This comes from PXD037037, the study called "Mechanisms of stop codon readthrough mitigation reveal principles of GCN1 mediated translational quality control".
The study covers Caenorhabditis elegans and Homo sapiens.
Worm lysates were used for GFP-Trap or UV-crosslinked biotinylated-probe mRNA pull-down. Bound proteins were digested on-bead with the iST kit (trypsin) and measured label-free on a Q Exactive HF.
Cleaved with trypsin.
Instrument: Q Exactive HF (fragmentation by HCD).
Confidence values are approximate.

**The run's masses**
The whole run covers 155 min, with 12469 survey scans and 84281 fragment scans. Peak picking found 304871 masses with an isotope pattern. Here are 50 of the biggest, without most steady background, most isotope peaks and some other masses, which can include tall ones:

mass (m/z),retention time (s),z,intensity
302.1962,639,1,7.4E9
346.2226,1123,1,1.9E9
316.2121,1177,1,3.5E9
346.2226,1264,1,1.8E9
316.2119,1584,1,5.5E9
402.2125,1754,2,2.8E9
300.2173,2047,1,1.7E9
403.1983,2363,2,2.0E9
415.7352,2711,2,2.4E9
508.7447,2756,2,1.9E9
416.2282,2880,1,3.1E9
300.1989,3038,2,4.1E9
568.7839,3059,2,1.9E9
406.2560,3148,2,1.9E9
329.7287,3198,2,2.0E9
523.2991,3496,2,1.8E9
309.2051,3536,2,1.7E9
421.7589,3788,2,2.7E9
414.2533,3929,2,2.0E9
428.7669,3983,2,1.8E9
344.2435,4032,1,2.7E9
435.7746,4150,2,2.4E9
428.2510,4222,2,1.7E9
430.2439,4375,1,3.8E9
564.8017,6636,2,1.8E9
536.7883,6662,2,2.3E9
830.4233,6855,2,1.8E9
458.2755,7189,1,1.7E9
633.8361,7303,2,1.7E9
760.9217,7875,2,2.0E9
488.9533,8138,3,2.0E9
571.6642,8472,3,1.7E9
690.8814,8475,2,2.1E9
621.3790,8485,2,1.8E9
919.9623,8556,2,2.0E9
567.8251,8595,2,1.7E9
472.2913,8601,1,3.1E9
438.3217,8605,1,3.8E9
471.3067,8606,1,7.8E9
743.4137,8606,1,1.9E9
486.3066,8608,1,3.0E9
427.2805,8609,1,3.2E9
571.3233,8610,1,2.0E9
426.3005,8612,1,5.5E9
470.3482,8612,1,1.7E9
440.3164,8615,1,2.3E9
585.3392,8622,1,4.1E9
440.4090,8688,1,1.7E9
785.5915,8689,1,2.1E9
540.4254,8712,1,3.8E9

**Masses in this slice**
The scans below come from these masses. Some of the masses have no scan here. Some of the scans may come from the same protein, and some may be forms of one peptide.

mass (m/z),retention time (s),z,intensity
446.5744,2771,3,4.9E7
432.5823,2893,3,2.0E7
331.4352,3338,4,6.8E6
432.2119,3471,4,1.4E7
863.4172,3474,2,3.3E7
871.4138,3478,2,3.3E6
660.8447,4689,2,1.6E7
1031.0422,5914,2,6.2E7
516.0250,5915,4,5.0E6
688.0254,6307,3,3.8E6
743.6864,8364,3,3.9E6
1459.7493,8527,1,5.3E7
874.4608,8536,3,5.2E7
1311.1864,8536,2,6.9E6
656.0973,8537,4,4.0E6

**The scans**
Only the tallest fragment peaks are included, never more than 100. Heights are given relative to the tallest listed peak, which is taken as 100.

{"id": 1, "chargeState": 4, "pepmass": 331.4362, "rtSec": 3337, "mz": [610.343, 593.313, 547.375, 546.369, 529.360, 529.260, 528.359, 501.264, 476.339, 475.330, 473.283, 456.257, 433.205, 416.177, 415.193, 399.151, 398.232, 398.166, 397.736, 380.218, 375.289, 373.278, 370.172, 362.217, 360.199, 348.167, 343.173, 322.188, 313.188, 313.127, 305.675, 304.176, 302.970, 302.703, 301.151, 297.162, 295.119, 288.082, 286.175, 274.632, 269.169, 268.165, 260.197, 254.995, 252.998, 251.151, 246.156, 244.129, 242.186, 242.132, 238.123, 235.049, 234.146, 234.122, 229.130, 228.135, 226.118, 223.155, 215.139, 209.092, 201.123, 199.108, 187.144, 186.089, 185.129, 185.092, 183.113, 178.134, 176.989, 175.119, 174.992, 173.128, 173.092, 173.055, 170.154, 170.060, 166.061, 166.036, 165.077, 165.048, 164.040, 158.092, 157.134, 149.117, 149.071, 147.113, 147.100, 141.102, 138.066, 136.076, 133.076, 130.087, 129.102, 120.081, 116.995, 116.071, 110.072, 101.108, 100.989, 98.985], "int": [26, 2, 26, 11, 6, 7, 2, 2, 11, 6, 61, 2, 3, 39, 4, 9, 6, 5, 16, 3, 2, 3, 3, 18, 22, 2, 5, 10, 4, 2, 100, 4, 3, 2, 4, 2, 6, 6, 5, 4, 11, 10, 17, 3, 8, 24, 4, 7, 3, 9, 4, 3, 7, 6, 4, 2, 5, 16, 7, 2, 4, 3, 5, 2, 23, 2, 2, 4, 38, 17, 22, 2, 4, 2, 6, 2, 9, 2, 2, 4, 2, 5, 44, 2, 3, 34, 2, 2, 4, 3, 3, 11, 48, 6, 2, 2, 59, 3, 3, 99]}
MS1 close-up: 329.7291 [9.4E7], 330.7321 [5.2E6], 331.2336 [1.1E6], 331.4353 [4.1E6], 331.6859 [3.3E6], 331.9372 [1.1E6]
Fragment ions: -
Match: unassigned

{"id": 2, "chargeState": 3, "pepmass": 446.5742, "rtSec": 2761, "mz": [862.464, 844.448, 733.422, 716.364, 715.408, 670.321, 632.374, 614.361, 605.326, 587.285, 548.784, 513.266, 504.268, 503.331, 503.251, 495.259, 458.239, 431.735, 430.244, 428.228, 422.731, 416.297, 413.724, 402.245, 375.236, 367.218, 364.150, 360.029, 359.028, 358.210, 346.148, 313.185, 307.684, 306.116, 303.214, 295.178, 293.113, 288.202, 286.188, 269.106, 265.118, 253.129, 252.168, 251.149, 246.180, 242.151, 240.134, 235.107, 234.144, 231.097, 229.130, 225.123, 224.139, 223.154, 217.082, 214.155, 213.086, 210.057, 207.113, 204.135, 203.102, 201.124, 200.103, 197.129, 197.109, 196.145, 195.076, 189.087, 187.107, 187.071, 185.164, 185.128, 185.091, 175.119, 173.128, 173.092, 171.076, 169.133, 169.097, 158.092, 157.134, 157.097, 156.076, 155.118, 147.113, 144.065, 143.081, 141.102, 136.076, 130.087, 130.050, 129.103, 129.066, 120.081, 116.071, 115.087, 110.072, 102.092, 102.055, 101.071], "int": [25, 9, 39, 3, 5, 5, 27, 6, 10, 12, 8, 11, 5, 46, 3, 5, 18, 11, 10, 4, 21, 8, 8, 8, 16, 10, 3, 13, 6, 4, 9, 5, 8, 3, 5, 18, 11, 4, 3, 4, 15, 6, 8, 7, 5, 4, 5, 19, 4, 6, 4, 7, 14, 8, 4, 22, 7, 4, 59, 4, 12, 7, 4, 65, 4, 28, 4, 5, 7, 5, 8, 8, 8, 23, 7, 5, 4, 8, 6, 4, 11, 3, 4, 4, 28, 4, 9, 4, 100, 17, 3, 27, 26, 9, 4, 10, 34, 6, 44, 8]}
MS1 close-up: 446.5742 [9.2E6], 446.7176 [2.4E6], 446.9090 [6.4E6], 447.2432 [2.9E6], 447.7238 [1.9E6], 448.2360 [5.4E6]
Fragment ions:
ion	m/z
y1	147.113
y2	303.214
y3	416.297
y4	503.331
y4++	252.168
y5	632.374
y6	733.422
y6++	367.218
y7	862.464
y7++	431.735
y8++	513.266
y9++	548.784
y10++	605.326
b2	242.151
b3	313.185
y1-H2O	129.103
y1-NH3	130.087
y2-NH3	286.188
y5-H2O	614.361
y5-H2O++	307.684
y6-H2O	715.408
y6-H2O++	358.210
y7-H2O	844.448
y7-H2O++	422.731
y8-H2O++	504.268
b2-H2O	224.139
b2-NH3	225.123
b3-H2O	295.178
b4-H2O	458.239
b5-H2O	587.285
a1	101.071
a2	214.155
int(IA-CO)	157.134
int(SL-CO)	173.128
int(IA)	185.128
int(ES-CO)	189.087
int(SL)	201.124
int(ET-CO)	203.102
int(AY-CO)	207.113
int(ET-H2O)	213.086
int(ES)	217.082
int(ET)	231.097
int(AY)	235.107
int(YE-CO)	265.118
int(YE)	293.113
int(AYE)	364.150
immonium E	102.055
immonium Y	136.076
Match: QIAYETESLRK
Chance of being right: 99%

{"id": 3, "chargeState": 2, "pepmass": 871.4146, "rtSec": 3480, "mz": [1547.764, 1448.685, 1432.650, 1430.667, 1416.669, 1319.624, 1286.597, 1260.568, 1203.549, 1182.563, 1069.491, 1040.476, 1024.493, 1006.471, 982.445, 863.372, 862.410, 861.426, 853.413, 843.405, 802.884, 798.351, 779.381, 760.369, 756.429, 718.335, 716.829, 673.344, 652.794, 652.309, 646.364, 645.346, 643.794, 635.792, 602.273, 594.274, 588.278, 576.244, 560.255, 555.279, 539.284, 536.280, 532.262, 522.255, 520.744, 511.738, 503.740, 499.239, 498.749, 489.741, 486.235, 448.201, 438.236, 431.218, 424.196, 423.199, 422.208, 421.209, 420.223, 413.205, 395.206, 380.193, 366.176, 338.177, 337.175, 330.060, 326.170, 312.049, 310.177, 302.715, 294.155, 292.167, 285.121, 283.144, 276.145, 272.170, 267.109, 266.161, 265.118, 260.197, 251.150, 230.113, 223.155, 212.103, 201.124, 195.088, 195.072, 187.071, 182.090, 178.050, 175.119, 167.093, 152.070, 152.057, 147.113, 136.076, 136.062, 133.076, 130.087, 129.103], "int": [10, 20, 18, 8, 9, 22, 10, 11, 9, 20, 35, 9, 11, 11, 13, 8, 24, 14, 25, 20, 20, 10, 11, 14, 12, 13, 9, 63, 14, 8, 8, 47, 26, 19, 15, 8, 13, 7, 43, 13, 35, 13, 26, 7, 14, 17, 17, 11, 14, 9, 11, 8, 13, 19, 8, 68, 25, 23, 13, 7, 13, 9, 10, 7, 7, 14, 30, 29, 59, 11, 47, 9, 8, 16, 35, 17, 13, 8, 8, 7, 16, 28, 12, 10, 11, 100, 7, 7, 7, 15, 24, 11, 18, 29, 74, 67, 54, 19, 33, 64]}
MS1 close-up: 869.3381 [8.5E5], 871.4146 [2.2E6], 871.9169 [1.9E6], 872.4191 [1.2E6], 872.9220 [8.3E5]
Fragment ions: -
Match: not identified

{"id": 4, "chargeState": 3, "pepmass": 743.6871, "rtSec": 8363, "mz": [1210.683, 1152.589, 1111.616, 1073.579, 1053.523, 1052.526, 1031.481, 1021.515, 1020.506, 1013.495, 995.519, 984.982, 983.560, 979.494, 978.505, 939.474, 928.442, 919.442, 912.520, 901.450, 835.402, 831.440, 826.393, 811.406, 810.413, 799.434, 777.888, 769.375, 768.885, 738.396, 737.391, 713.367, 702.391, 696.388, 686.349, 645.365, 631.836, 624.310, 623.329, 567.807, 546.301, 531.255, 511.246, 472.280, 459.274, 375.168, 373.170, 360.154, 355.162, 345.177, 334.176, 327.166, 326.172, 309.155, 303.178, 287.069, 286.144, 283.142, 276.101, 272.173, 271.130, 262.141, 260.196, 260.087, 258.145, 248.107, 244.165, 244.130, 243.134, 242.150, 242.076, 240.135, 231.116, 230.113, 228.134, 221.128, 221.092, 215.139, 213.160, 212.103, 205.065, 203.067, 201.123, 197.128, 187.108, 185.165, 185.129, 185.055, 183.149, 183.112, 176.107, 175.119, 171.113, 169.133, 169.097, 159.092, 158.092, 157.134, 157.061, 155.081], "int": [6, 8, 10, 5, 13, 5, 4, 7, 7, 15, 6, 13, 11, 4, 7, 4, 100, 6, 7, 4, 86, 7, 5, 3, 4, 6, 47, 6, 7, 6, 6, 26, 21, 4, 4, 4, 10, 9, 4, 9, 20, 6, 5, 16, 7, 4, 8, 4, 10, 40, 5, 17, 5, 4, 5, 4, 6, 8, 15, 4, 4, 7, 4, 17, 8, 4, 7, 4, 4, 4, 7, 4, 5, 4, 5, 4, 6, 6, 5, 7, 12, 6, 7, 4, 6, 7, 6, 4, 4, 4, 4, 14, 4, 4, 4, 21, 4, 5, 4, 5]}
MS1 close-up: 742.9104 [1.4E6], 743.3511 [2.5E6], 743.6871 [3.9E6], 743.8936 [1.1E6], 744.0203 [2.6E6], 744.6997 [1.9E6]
Fragment ions:
ion	m/z
y1	175.119
y3	303.178
y6	546.301
y7	645.365
y8	702.391
y9	831.440
y10	978.505
y11++	567.807
y12++	631.836
y13++	713.367
y14++	777.888
y15++	835.402
y16++	928.442
y17++	984.982
y18++	1013.495
b2	203.067
b3	260.087
b4	373.170
y1-NH3	158.092
y14-H2O++	768.885
y14-NH3++	769.375
y15-H2O++	826.393
y16-H2O++	919.442
b2-H2O	185.055
b3-H2O	242.076
b4-H2O	355.162
a4	345.177
int(VS-H2O)	169.097
int(GL)	171.113
int(VS)	187.108
int(GVA)	228.134
int(GVS)	244.130
immonium W	159.092
Match: SN[Deamidated]GLWDEYQRFEGVSGVAGR selected as M+1
Chance of being right: 90%

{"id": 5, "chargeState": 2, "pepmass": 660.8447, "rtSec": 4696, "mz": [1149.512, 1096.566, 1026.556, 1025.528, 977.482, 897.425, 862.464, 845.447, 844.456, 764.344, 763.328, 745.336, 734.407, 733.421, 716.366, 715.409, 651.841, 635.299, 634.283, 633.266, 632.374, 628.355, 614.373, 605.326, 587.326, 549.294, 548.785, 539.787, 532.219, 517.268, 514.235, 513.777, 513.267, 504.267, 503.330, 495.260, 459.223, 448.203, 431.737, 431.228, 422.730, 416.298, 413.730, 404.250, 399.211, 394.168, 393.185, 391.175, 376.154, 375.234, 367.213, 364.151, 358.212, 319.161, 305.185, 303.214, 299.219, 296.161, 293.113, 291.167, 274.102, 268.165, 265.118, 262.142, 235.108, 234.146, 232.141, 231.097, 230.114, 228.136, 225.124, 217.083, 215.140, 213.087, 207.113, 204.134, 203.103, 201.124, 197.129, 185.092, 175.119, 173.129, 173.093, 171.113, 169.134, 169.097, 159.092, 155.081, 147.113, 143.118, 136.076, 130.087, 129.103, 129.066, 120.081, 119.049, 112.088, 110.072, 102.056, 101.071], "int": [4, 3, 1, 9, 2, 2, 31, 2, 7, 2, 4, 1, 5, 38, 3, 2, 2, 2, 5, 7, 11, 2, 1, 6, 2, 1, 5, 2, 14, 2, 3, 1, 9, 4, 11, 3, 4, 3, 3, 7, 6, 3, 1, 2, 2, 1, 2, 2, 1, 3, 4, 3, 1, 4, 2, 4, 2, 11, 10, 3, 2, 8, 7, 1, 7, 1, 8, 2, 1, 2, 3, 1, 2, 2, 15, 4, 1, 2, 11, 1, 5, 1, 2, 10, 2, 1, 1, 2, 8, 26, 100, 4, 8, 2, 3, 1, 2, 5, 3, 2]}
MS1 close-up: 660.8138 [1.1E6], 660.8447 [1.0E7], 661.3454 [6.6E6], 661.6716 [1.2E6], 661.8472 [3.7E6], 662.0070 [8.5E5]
Against scan 2, this peptide measures about 17.03 Da lighter. Shared peaks include scan 2's y5, y6, y6++, y7, y7++, y8++, y9++ and y10++. Moved by the same mass: scan 2's b2 to 225.124, b3 to 296.161.
Fragment ions:
ion	m/z
y1	147.113
y2	303.214
y3	416.298
y4	503.330
y5	632.374
y6	733.421
y6++	367.213
y7	862.464
y7++	431.737
y8	1025.528
y8++	513.267
y9	1096.566
y9++	548.785
y10++	605.326
b2	225.124
b3	296.161
b4	459.223
y1-H2O	129.103
y1-NH3	130.087
y6-H2O	715.409
y6-H2O++	358.212
y7-H2O	844.456
y7-H2O++	422.730
y8-H2O++	504.267
b2-H2O	207.113
a2	197.129
a3	268.165
a4	431.228
precursor-H2O++	651.841
int(SL-CO)	173.129
int(SL)	201.124
int(ET-CO)	203.103
int(ET-H2O)	213.087
int(ES)	217.083
int(ET)	231.097
int(AY)	235.108
int(YE-CO)	265.118
int(YE)	293.113
int(AYE)	364.151
immonium Q	101.071
immonium E	102.056
immonium R-NH3	112.088
immonium Y	136.076
Match: [Gln->pyro-Glu]-QIAYETESLRK
Chance of being right: 99%
Looks chimeric with: AVGDTIEWEDGK (2+, m/z 660.31): b2 171.113, y2 204.134, b3 228.136, y3 319.161, y4 448.203, y5 634.283, y6 763.328, y10 1149.512

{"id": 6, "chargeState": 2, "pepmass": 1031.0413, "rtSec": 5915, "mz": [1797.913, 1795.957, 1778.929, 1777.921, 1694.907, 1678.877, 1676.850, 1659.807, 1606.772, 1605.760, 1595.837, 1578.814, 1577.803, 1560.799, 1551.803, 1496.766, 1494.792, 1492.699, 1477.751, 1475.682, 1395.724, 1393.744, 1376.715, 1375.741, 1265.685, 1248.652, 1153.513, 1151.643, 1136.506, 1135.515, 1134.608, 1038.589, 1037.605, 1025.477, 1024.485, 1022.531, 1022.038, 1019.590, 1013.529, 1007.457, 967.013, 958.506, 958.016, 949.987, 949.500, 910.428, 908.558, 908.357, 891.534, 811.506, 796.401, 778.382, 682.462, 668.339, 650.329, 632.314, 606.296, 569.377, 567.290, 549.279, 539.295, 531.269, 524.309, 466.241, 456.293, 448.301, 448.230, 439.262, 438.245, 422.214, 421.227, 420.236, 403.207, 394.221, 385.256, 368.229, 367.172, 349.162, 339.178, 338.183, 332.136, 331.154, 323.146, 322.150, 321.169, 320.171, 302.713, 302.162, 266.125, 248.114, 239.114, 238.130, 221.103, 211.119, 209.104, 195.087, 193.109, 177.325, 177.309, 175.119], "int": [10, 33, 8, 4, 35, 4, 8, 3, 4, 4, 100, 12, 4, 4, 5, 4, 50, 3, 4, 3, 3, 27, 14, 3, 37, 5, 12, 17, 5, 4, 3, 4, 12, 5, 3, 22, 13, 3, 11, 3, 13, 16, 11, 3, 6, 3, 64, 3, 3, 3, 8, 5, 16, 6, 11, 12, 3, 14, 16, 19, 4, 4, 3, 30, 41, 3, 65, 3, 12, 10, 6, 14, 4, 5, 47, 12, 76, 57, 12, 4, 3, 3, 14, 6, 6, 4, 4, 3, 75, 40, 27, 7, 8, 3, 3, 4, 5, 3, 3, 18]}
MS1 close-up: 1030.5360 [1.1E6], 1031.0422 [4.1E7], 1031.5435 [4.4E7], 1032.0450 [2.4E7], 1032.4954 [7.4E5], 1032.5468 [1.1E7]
Fragment ions:
ion	m/z
y1	175.119
y3	385.256
y4	456.293
y5	569.377
y6	682.462
y7	811.506
y8	908.558
y9	1037.605
y10	1151.643
y11	1265.685
y12	1393.744
y13	1494.792
y14	1595.837
y15	1694.907
y16	1795.957
y17++	967.013
b3	266.125
b4	367.172
b5	466.241
b6	567.290
b7	668.339
b8	796.401
b10	1024.485
b11	1153.513
b14	1492.699
y3-NH3	368.229
y4-NH3	439.262
y8-NH3	891.534
y9-H2O	1019.590
y10-NH3	1134.608
y11-NH3	1248.652
y12-H2O	1375.741
y12-NH3	1376.715
y13-NH3	1477.751
y14-NH3	1578.814
y16-NH3	1778.929
y17-NH3++	958.506
b3-H2O	248.114
b4-H2O	349.162
b5-H2O	448.230
b6-H2O	549.279
b7-H2O	650.329
b8-H2O	778.382
b10-NH3	1007.457
b11-H2O	1135.515
b11-NH3	1136.506
b14-NH3	1475.682
b16-NH3	1659.807
a3	238.130
a4	339.178
a5	438.245
a6	539.295
precursor-H2O++	1022.038
precursor-NH3++	1022.531
int(AH)	209.104
int(HT-CO)	211.119
int(HT-H2O)	221.103
int(HT)	239.114
int(HTV-H2O)	320.171
int(HTV)	338.183
int(PELLA)	524.309
Match: GAHTVTTQNNEPELLAPLR
Chance of being right: 99%

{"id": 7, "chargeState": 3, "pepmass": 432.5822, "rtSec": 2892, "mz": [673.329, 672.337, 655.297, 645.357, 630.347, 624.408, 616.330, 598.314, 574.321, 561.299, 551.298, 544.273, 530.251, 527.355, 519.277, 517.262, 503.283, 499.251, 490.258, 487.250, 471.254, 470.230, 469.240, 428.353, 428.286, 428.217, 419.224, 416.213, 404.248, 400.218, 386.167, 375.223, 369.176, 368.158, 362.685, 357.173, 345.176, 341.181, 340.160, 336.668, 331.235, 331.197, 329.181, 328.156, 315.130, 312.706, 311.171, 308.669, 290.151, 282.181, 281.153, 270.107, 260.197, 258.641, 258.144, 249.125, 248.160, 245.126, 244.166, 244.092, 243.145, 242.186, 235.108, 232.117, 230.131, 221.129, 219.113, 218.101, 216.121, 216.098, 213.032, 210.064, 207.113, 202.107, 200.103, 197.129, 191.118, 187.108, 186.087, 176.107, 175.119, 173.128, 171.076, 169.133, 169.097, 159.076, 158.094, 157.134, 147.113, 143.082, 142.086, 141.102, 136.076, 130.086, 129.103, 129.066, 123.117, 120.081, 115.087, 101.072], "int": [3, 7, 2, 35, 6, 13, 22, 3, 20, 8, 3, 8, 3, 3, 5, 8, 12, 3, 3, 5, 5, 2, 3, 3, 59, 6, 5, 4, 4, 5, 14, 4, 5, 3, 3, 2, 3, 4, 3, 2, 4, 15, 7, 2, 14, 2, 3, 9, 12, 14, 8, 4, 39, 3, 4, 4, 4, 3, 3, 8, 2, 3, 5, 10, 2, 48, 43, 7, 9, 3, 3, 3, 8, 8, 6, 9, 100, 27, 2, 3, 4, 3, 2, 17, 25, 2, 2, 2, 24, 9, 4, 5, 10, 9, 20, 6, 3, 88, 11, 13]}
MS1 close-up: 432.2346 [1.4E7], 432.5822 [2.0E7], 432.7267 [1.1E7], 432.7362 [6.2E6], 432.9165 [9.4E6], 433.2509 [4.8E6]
Fragment ions:
ion	m/z
y1	147.113
y2	260.197
y3	331.235
y4	428.286
y5	527.355
y6	624.408
y6++	312.706
b2	143.082
b3	329.181
b4	416.213
b5	487.250
b6	544.273
b7	672.337
b7++	336.668
y1-H2O	129.103
y1-NH3	130.086
y2-H2O	242.186
b3-H2O	311.171
b5-H2O	469.240
b5-NH3	470.230
b7-NH3	655.297
b7-NH3++	328.156
a2	115.087
int(SAG)	216.098
int(PAL)	282.181
int(AK[Carboxymethyl]S)	345.176
immonium Q	101.072
Match: AAK[Carboxymethyl]SAGQPVPALK
Chance of being right: 75%

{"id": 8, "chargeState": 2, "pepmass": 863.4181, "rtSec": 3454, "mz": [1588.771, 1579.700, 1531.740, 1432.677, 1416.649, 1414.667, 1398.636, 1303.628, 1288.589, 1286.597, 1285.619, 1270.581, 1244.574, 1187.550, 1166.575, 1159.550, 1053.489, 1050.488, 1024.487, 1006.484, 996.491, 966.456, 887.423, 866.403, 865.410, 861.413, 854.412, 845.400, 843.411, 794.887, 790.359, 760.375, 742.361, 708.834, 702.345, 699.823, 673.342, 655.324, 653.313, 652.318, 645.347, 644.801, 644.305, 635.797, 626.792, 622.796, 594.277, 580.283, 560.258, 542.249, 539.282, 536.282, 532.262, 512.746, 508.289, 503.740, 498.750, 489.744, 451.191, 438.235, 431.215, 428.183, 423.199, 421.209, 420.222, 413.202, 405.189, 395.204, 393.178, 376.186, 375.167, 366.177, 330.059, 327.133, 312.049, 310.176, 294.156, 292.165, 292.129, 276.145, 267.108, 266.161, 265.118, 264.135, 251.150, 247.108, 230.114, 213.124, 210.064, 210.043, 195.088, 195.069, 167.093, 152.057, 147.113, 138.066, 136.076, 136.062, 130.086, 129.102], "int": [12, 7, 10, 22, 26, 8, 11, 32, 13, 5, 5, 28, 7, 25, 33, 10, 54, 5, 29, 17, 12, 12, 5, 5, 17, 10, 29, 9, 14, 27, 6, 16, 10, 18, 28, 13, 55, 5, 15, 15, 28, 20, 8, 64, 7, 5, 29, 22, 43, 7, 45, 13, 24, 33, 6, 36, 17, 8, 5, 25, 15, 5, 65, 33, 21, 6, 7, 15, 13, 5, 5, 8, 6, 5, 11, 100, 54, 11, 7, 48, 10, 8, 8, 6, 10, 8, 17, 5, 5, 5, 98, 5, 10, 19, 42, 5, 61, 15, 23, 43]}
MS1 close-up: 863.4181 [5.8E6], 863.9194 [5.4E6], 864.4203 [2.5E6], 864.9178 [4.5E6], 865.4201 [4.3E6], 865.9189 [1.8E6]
Fragment ions:
ion	m/z
y1	147.113
y2	310.176
y3	438.235
y4	539.282
y5	702.345
y6	865.410
y7	966.456
y8	1053.489
y9	1166.575
y10	1303.628
y10++	652.318
y11	1432.677
y12	1531.740
y13	1588.771
y13++	794.887
b2	195.088
b3	294.156
b4	423.199
b5	560.258
b6	673.342
b7	760.375
b8	861.413
b8++	431.215
b9	1024.487
b9++	512.746
b10	1187.550
b10++	594.277
b11	1288.589
b11++	644.801
b12	1416.649
b12++	708.834
b13	1579.700
b13++	790.359
y1-H2O	129.102
y1-NH3	130.086
y2-H2O	292.165
y3-H2O	420.222
y3-NH3	421.209
y10-H2O	1285.619
y10-NH3	1286.597
y11-H2O	1414.667
b3-H2O	276.145
b4-H2O	405.189
b5-H2O	542.249
b6-H2O	655.324
b7-H2O	742.361
b8-H2O	843.411
b9-H2O	1006.484
b9-H2O++	503.740
b11-H2O	1270.581
b11-H2O++	635.797
b12-H2O	1398.636
b12-H2O++	699.823
a2	167.093
a3	266.161
a4	395.204
a5	532.262
a6	645.347
a9	996.491
a10	1159.550
precursor-H2O++	854.412
int(TQ)	230.114
int(TY-H2O)	247.108
int(HL)	251.150
int(QY-CO)	264.135
int(TY)	265.118
int(EH)	267.108
int(QY)	292.129
int(YY)	327.133
int(VEH)	366.177
int(YTQ-H2O)	375.167
int(YTQ)	393.178
int(TYY)	428.183
immonium Y	136.076
Match: HGVEHLSTYYTQYK
Chance of being right: 99%

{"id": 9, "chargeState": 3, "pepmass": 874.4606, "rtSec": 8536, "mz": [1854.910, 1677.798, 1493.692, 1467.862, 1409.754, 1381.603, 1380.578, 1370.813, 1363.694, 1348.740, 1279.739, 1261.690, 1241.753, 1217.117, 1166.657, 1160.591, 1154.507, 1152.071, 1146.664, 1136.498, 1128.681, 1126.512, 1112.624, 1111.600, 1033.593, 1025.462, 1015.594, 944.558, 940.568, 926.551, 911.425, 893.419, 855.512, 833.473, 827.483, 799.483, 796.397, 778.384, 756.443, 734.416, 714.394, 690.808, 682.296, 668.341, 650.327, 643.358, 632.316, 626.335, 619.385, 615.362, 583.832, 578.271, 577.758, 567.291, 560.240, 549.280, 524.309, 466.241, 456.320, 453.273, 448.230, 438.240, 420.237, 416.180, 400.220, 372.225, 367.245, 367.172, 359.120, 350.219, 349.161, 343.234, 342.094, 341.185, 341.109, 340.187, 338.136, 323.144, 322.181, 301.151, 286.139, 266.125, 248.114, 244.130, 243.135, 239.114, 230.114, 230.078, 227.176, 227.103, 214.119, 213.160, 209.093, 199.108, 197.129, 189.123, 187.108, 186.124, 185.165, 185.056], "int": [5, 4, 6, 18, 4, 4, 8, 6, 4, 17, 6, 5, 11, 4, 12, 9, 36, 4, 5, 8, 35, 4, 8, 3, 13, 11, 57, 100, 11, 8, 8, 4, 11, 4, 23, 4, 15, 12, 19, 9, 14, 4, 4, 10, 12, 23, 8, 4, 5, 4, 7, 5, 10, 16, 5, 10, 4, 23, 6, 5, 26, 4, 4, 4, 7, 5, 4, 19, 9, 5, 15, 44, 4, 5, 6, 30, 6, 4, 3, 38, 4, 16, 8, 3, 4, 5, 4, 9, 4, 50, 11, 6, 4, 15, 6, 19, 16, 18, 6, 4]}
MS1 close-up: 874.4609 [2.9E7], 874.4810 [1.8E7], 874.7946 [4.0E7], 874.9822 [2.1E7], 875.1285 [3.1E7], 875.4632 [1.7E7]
Relative to scan 6, this peptide measures about 560.29 Da heavier. Recurring here: scan 6's b3, b4, b5, b6, b7 and b8.
Fragment ions:
ion	m/z
y2	189.123
y6	734.416
y8	944.558
y9	1015.594
y10	1128.681
y11	1241.753
y12	1370.813
y13	1467.862
b3	266.125
b4	367.172
b5	466.241
b6	567.291
b7	668.341
b8	796.397
b9	911.425
b10	1025.462
b11	1154.507
b11++	577.758
b13++	690.808
b14	1493.692
b16	1677.798
b21++	1160.591
b22++	1217.117
y8-H2O	926.551
b3-H2O	248.114
b4-H2O	349.161
b5-H2O	448.230
b6-H2O	549.280
b7-H2O	650.327
b8-H2O	778.384
b9-H2O	893.419
b11-H2O	1136.498
b13-NH3++	682.296
b21-NH3++	1152.071
a11	1126.512
int(IV-CO)	185.165
int(EP-CO)	199.108
int(EP-H2O)	209.093
int(IV)	213.160
int(EP)	227.103
int(LL)	227.176
int(N[Deamidated]N)	230.078
int(TQ)	230.114
int(HT)	239.114
int(EL)	243.135
int(PEL)	340.187
int(N[Deamidated]NE-H2O)	341.109
int(N[Deamidated]NE)	359.120
int(PLR)	367.245
int(PELL)	453.273
int(PELLA)	524.309
int(PLRFE)	643.358
int(PLRFEI)	756.443
Match: GAHTVTTQN[Deamidated]NEPELLAPLRFEIVA
Chance of being right: 90%
Runners-up: GAHTVTTQNN[Deamidated]EPELLAPLRFEIVA (10%)
Same sequence; the site is what is uncertain.

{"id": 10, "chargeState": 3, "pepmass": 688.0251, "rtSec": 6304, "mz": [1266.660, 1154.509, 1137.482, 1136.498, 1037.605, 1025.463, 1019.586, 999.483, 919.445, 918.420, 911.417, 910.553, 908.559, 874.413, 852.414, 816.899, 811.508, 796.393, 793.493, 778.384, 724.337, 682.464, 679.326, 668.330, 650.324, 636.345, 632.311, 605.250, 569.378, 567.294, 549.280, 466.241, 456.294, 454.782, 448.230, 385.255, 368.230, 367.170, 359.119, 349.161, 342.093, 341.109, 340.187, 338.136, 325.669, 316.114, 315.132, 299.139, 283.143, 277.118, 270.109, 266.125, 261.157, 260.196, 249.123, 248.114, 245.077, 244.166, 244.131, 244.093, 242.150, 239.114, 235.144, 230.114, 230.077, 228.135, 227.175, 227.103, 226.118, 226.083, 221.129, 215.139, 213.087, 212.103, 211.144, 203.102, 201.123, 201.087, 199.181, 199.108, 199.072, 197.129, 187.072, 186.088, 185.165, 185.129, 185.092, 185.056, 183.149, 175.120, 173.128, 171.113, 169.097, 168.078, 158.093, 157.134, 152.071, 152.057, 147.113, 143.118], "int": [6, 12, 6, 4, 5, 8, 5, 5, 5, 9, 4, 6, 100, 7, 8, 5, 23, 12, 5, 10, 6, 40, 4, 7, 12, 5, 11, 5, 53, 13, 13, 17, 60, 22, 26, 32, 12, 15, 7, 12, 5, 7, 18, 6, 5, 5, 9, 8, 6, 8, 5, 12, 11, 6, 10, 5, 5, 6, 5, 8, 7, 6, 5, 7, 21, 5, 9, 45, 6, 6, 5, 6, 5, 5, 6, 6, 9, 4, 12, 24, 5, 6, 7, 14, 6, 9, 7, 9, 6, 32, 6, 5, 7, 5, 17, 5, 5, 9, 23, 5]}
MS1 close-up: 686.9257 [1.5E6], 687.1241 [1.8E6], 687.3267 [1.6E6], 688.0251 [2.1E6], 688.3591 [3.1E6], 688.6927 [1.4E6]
Against scan 6, this peptide measures about 0.99 Da heavier. The peaks in common include that scan's y1, y3, y4, y5, y6, y7, y8 and y9. Moved by the same mass: scan 6's b10 to 1025.463, b11 to 1154.509, y11 to 1266.660.
Fragment ions:
ion	m/z
y1	175.120
y3	385.255
y4	456.294
y5	569.378
y6	682.464
y7	811.508
y8	908.559
y8++	454.782
y9	1037.605
y11	1266.660
b3	266.125
b4	367.170
b5	466.241
b6	567.294
b7	668.330
b8	796.393
b9	911.417
b10	1025.463
b11	1154.509
y1-NH3	158.093
y3-NH3	368.230
y7-H2O	793.493
y9-H2O	1019.586
b3-H2O	248.114
b4-H2O	349.161
b5-H2O	448.230
b6-H2O	549.280
b7-H2O	650.324
b7-H2O++	325.669
b8-H2O	778.384
b11-H2O	1136.498
b11-NH3	1137.482
int(LA-CO)	157.134
int(AP)	169.097
int(TV-CO)	173.128
int(PL-CO)	183.149
int(TT-H2O)	185.092
int(LA)	185.129
int(EP-CO)	199.108
int(LL-CO)	199.181
int(TV)	201.123
int(TT)	203.102
int(PL)	211.144
int(TQ-H2O)	212.103
int(EP)	227.103
int(LL)	227.175
int(N[Deamidated]N)	230.077
int(TQ)	230.114
int(HT)	239.114
int(QN[Deamidated])	244.093
int(PEL)	340.187
int(N[Deamidated]NE-H2O)	341.109
int(N[Deamidated]NE)	359.119
Match: GAHTVTTQN[Deamidated]NEPELLAPLR
Chance of being right: 85%
Runners-up: GAHTVTTQNN[Deamidated]EPELLAPLR (15%)
Same sequence; the site is what is uncertain.

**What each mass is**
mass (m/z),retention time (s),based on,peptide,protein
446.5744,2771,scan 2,QIAYETESLRK,col-160
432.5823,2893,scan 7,AAK[Carboxymethyl]SAGQPVPALK (uncertain),"rpl-21, if the peptide is right"
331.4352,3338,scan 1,unknown,-
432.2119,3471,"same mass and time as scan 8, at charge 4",HGVEHLSTYYTQYK,rpl-21
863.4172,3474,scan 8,HGVEHLSTYYTQYK,rpl-21
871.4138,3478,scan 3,unknown,-
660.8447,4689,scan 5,[Gln->pyro-Glu]-QIAYETESLRK,col-160
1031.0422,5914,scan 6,GAHTVTTQNNEPELLAPLR,rpl-21
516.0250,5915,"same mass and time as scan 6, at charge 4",GAHTVTTQNNEPELLAPLR,rpl-21
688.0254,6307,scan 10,GAHTVTTQN[Deamidated]NEPELLAPLR (site uncertain),rpl-21
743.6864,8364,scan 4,SN[Deamidated]GLWDEYQRFEGVSGVAGR selected as M+1,col-160
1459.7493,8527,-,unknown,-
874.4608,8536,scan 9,GAHTVTTQN[Deamidated]NEPELLAPLRFEIVA (site uncertain),rpl-21
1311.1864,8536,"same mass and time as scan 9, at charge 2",GAHTVTTQN[Deamidated]NEPELLAPLRFEIVA (site uncertain),rpl-21
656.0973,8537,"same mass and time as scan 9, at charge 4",GAHTVTTQN[Deamidated]NEPELLAPLRFEIVA (site uncertain),rpl-21

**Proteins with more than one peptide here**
- Scans 2, 4 and 5: 2 peptides of Nematode cuticle collagen N-terminal domain-containing protein (col-160, Q20921). These scans cover residues 8-18 and 63-82 of its 317 residues.
- Scans 6, 8, 9 and 10: 3 peptides of Large ribosomal subunit protein eL21 (rpl-21, P34334). These scans cover residues 22-35 and 138-161 of its 161 residues. Scan 7 may belong here too.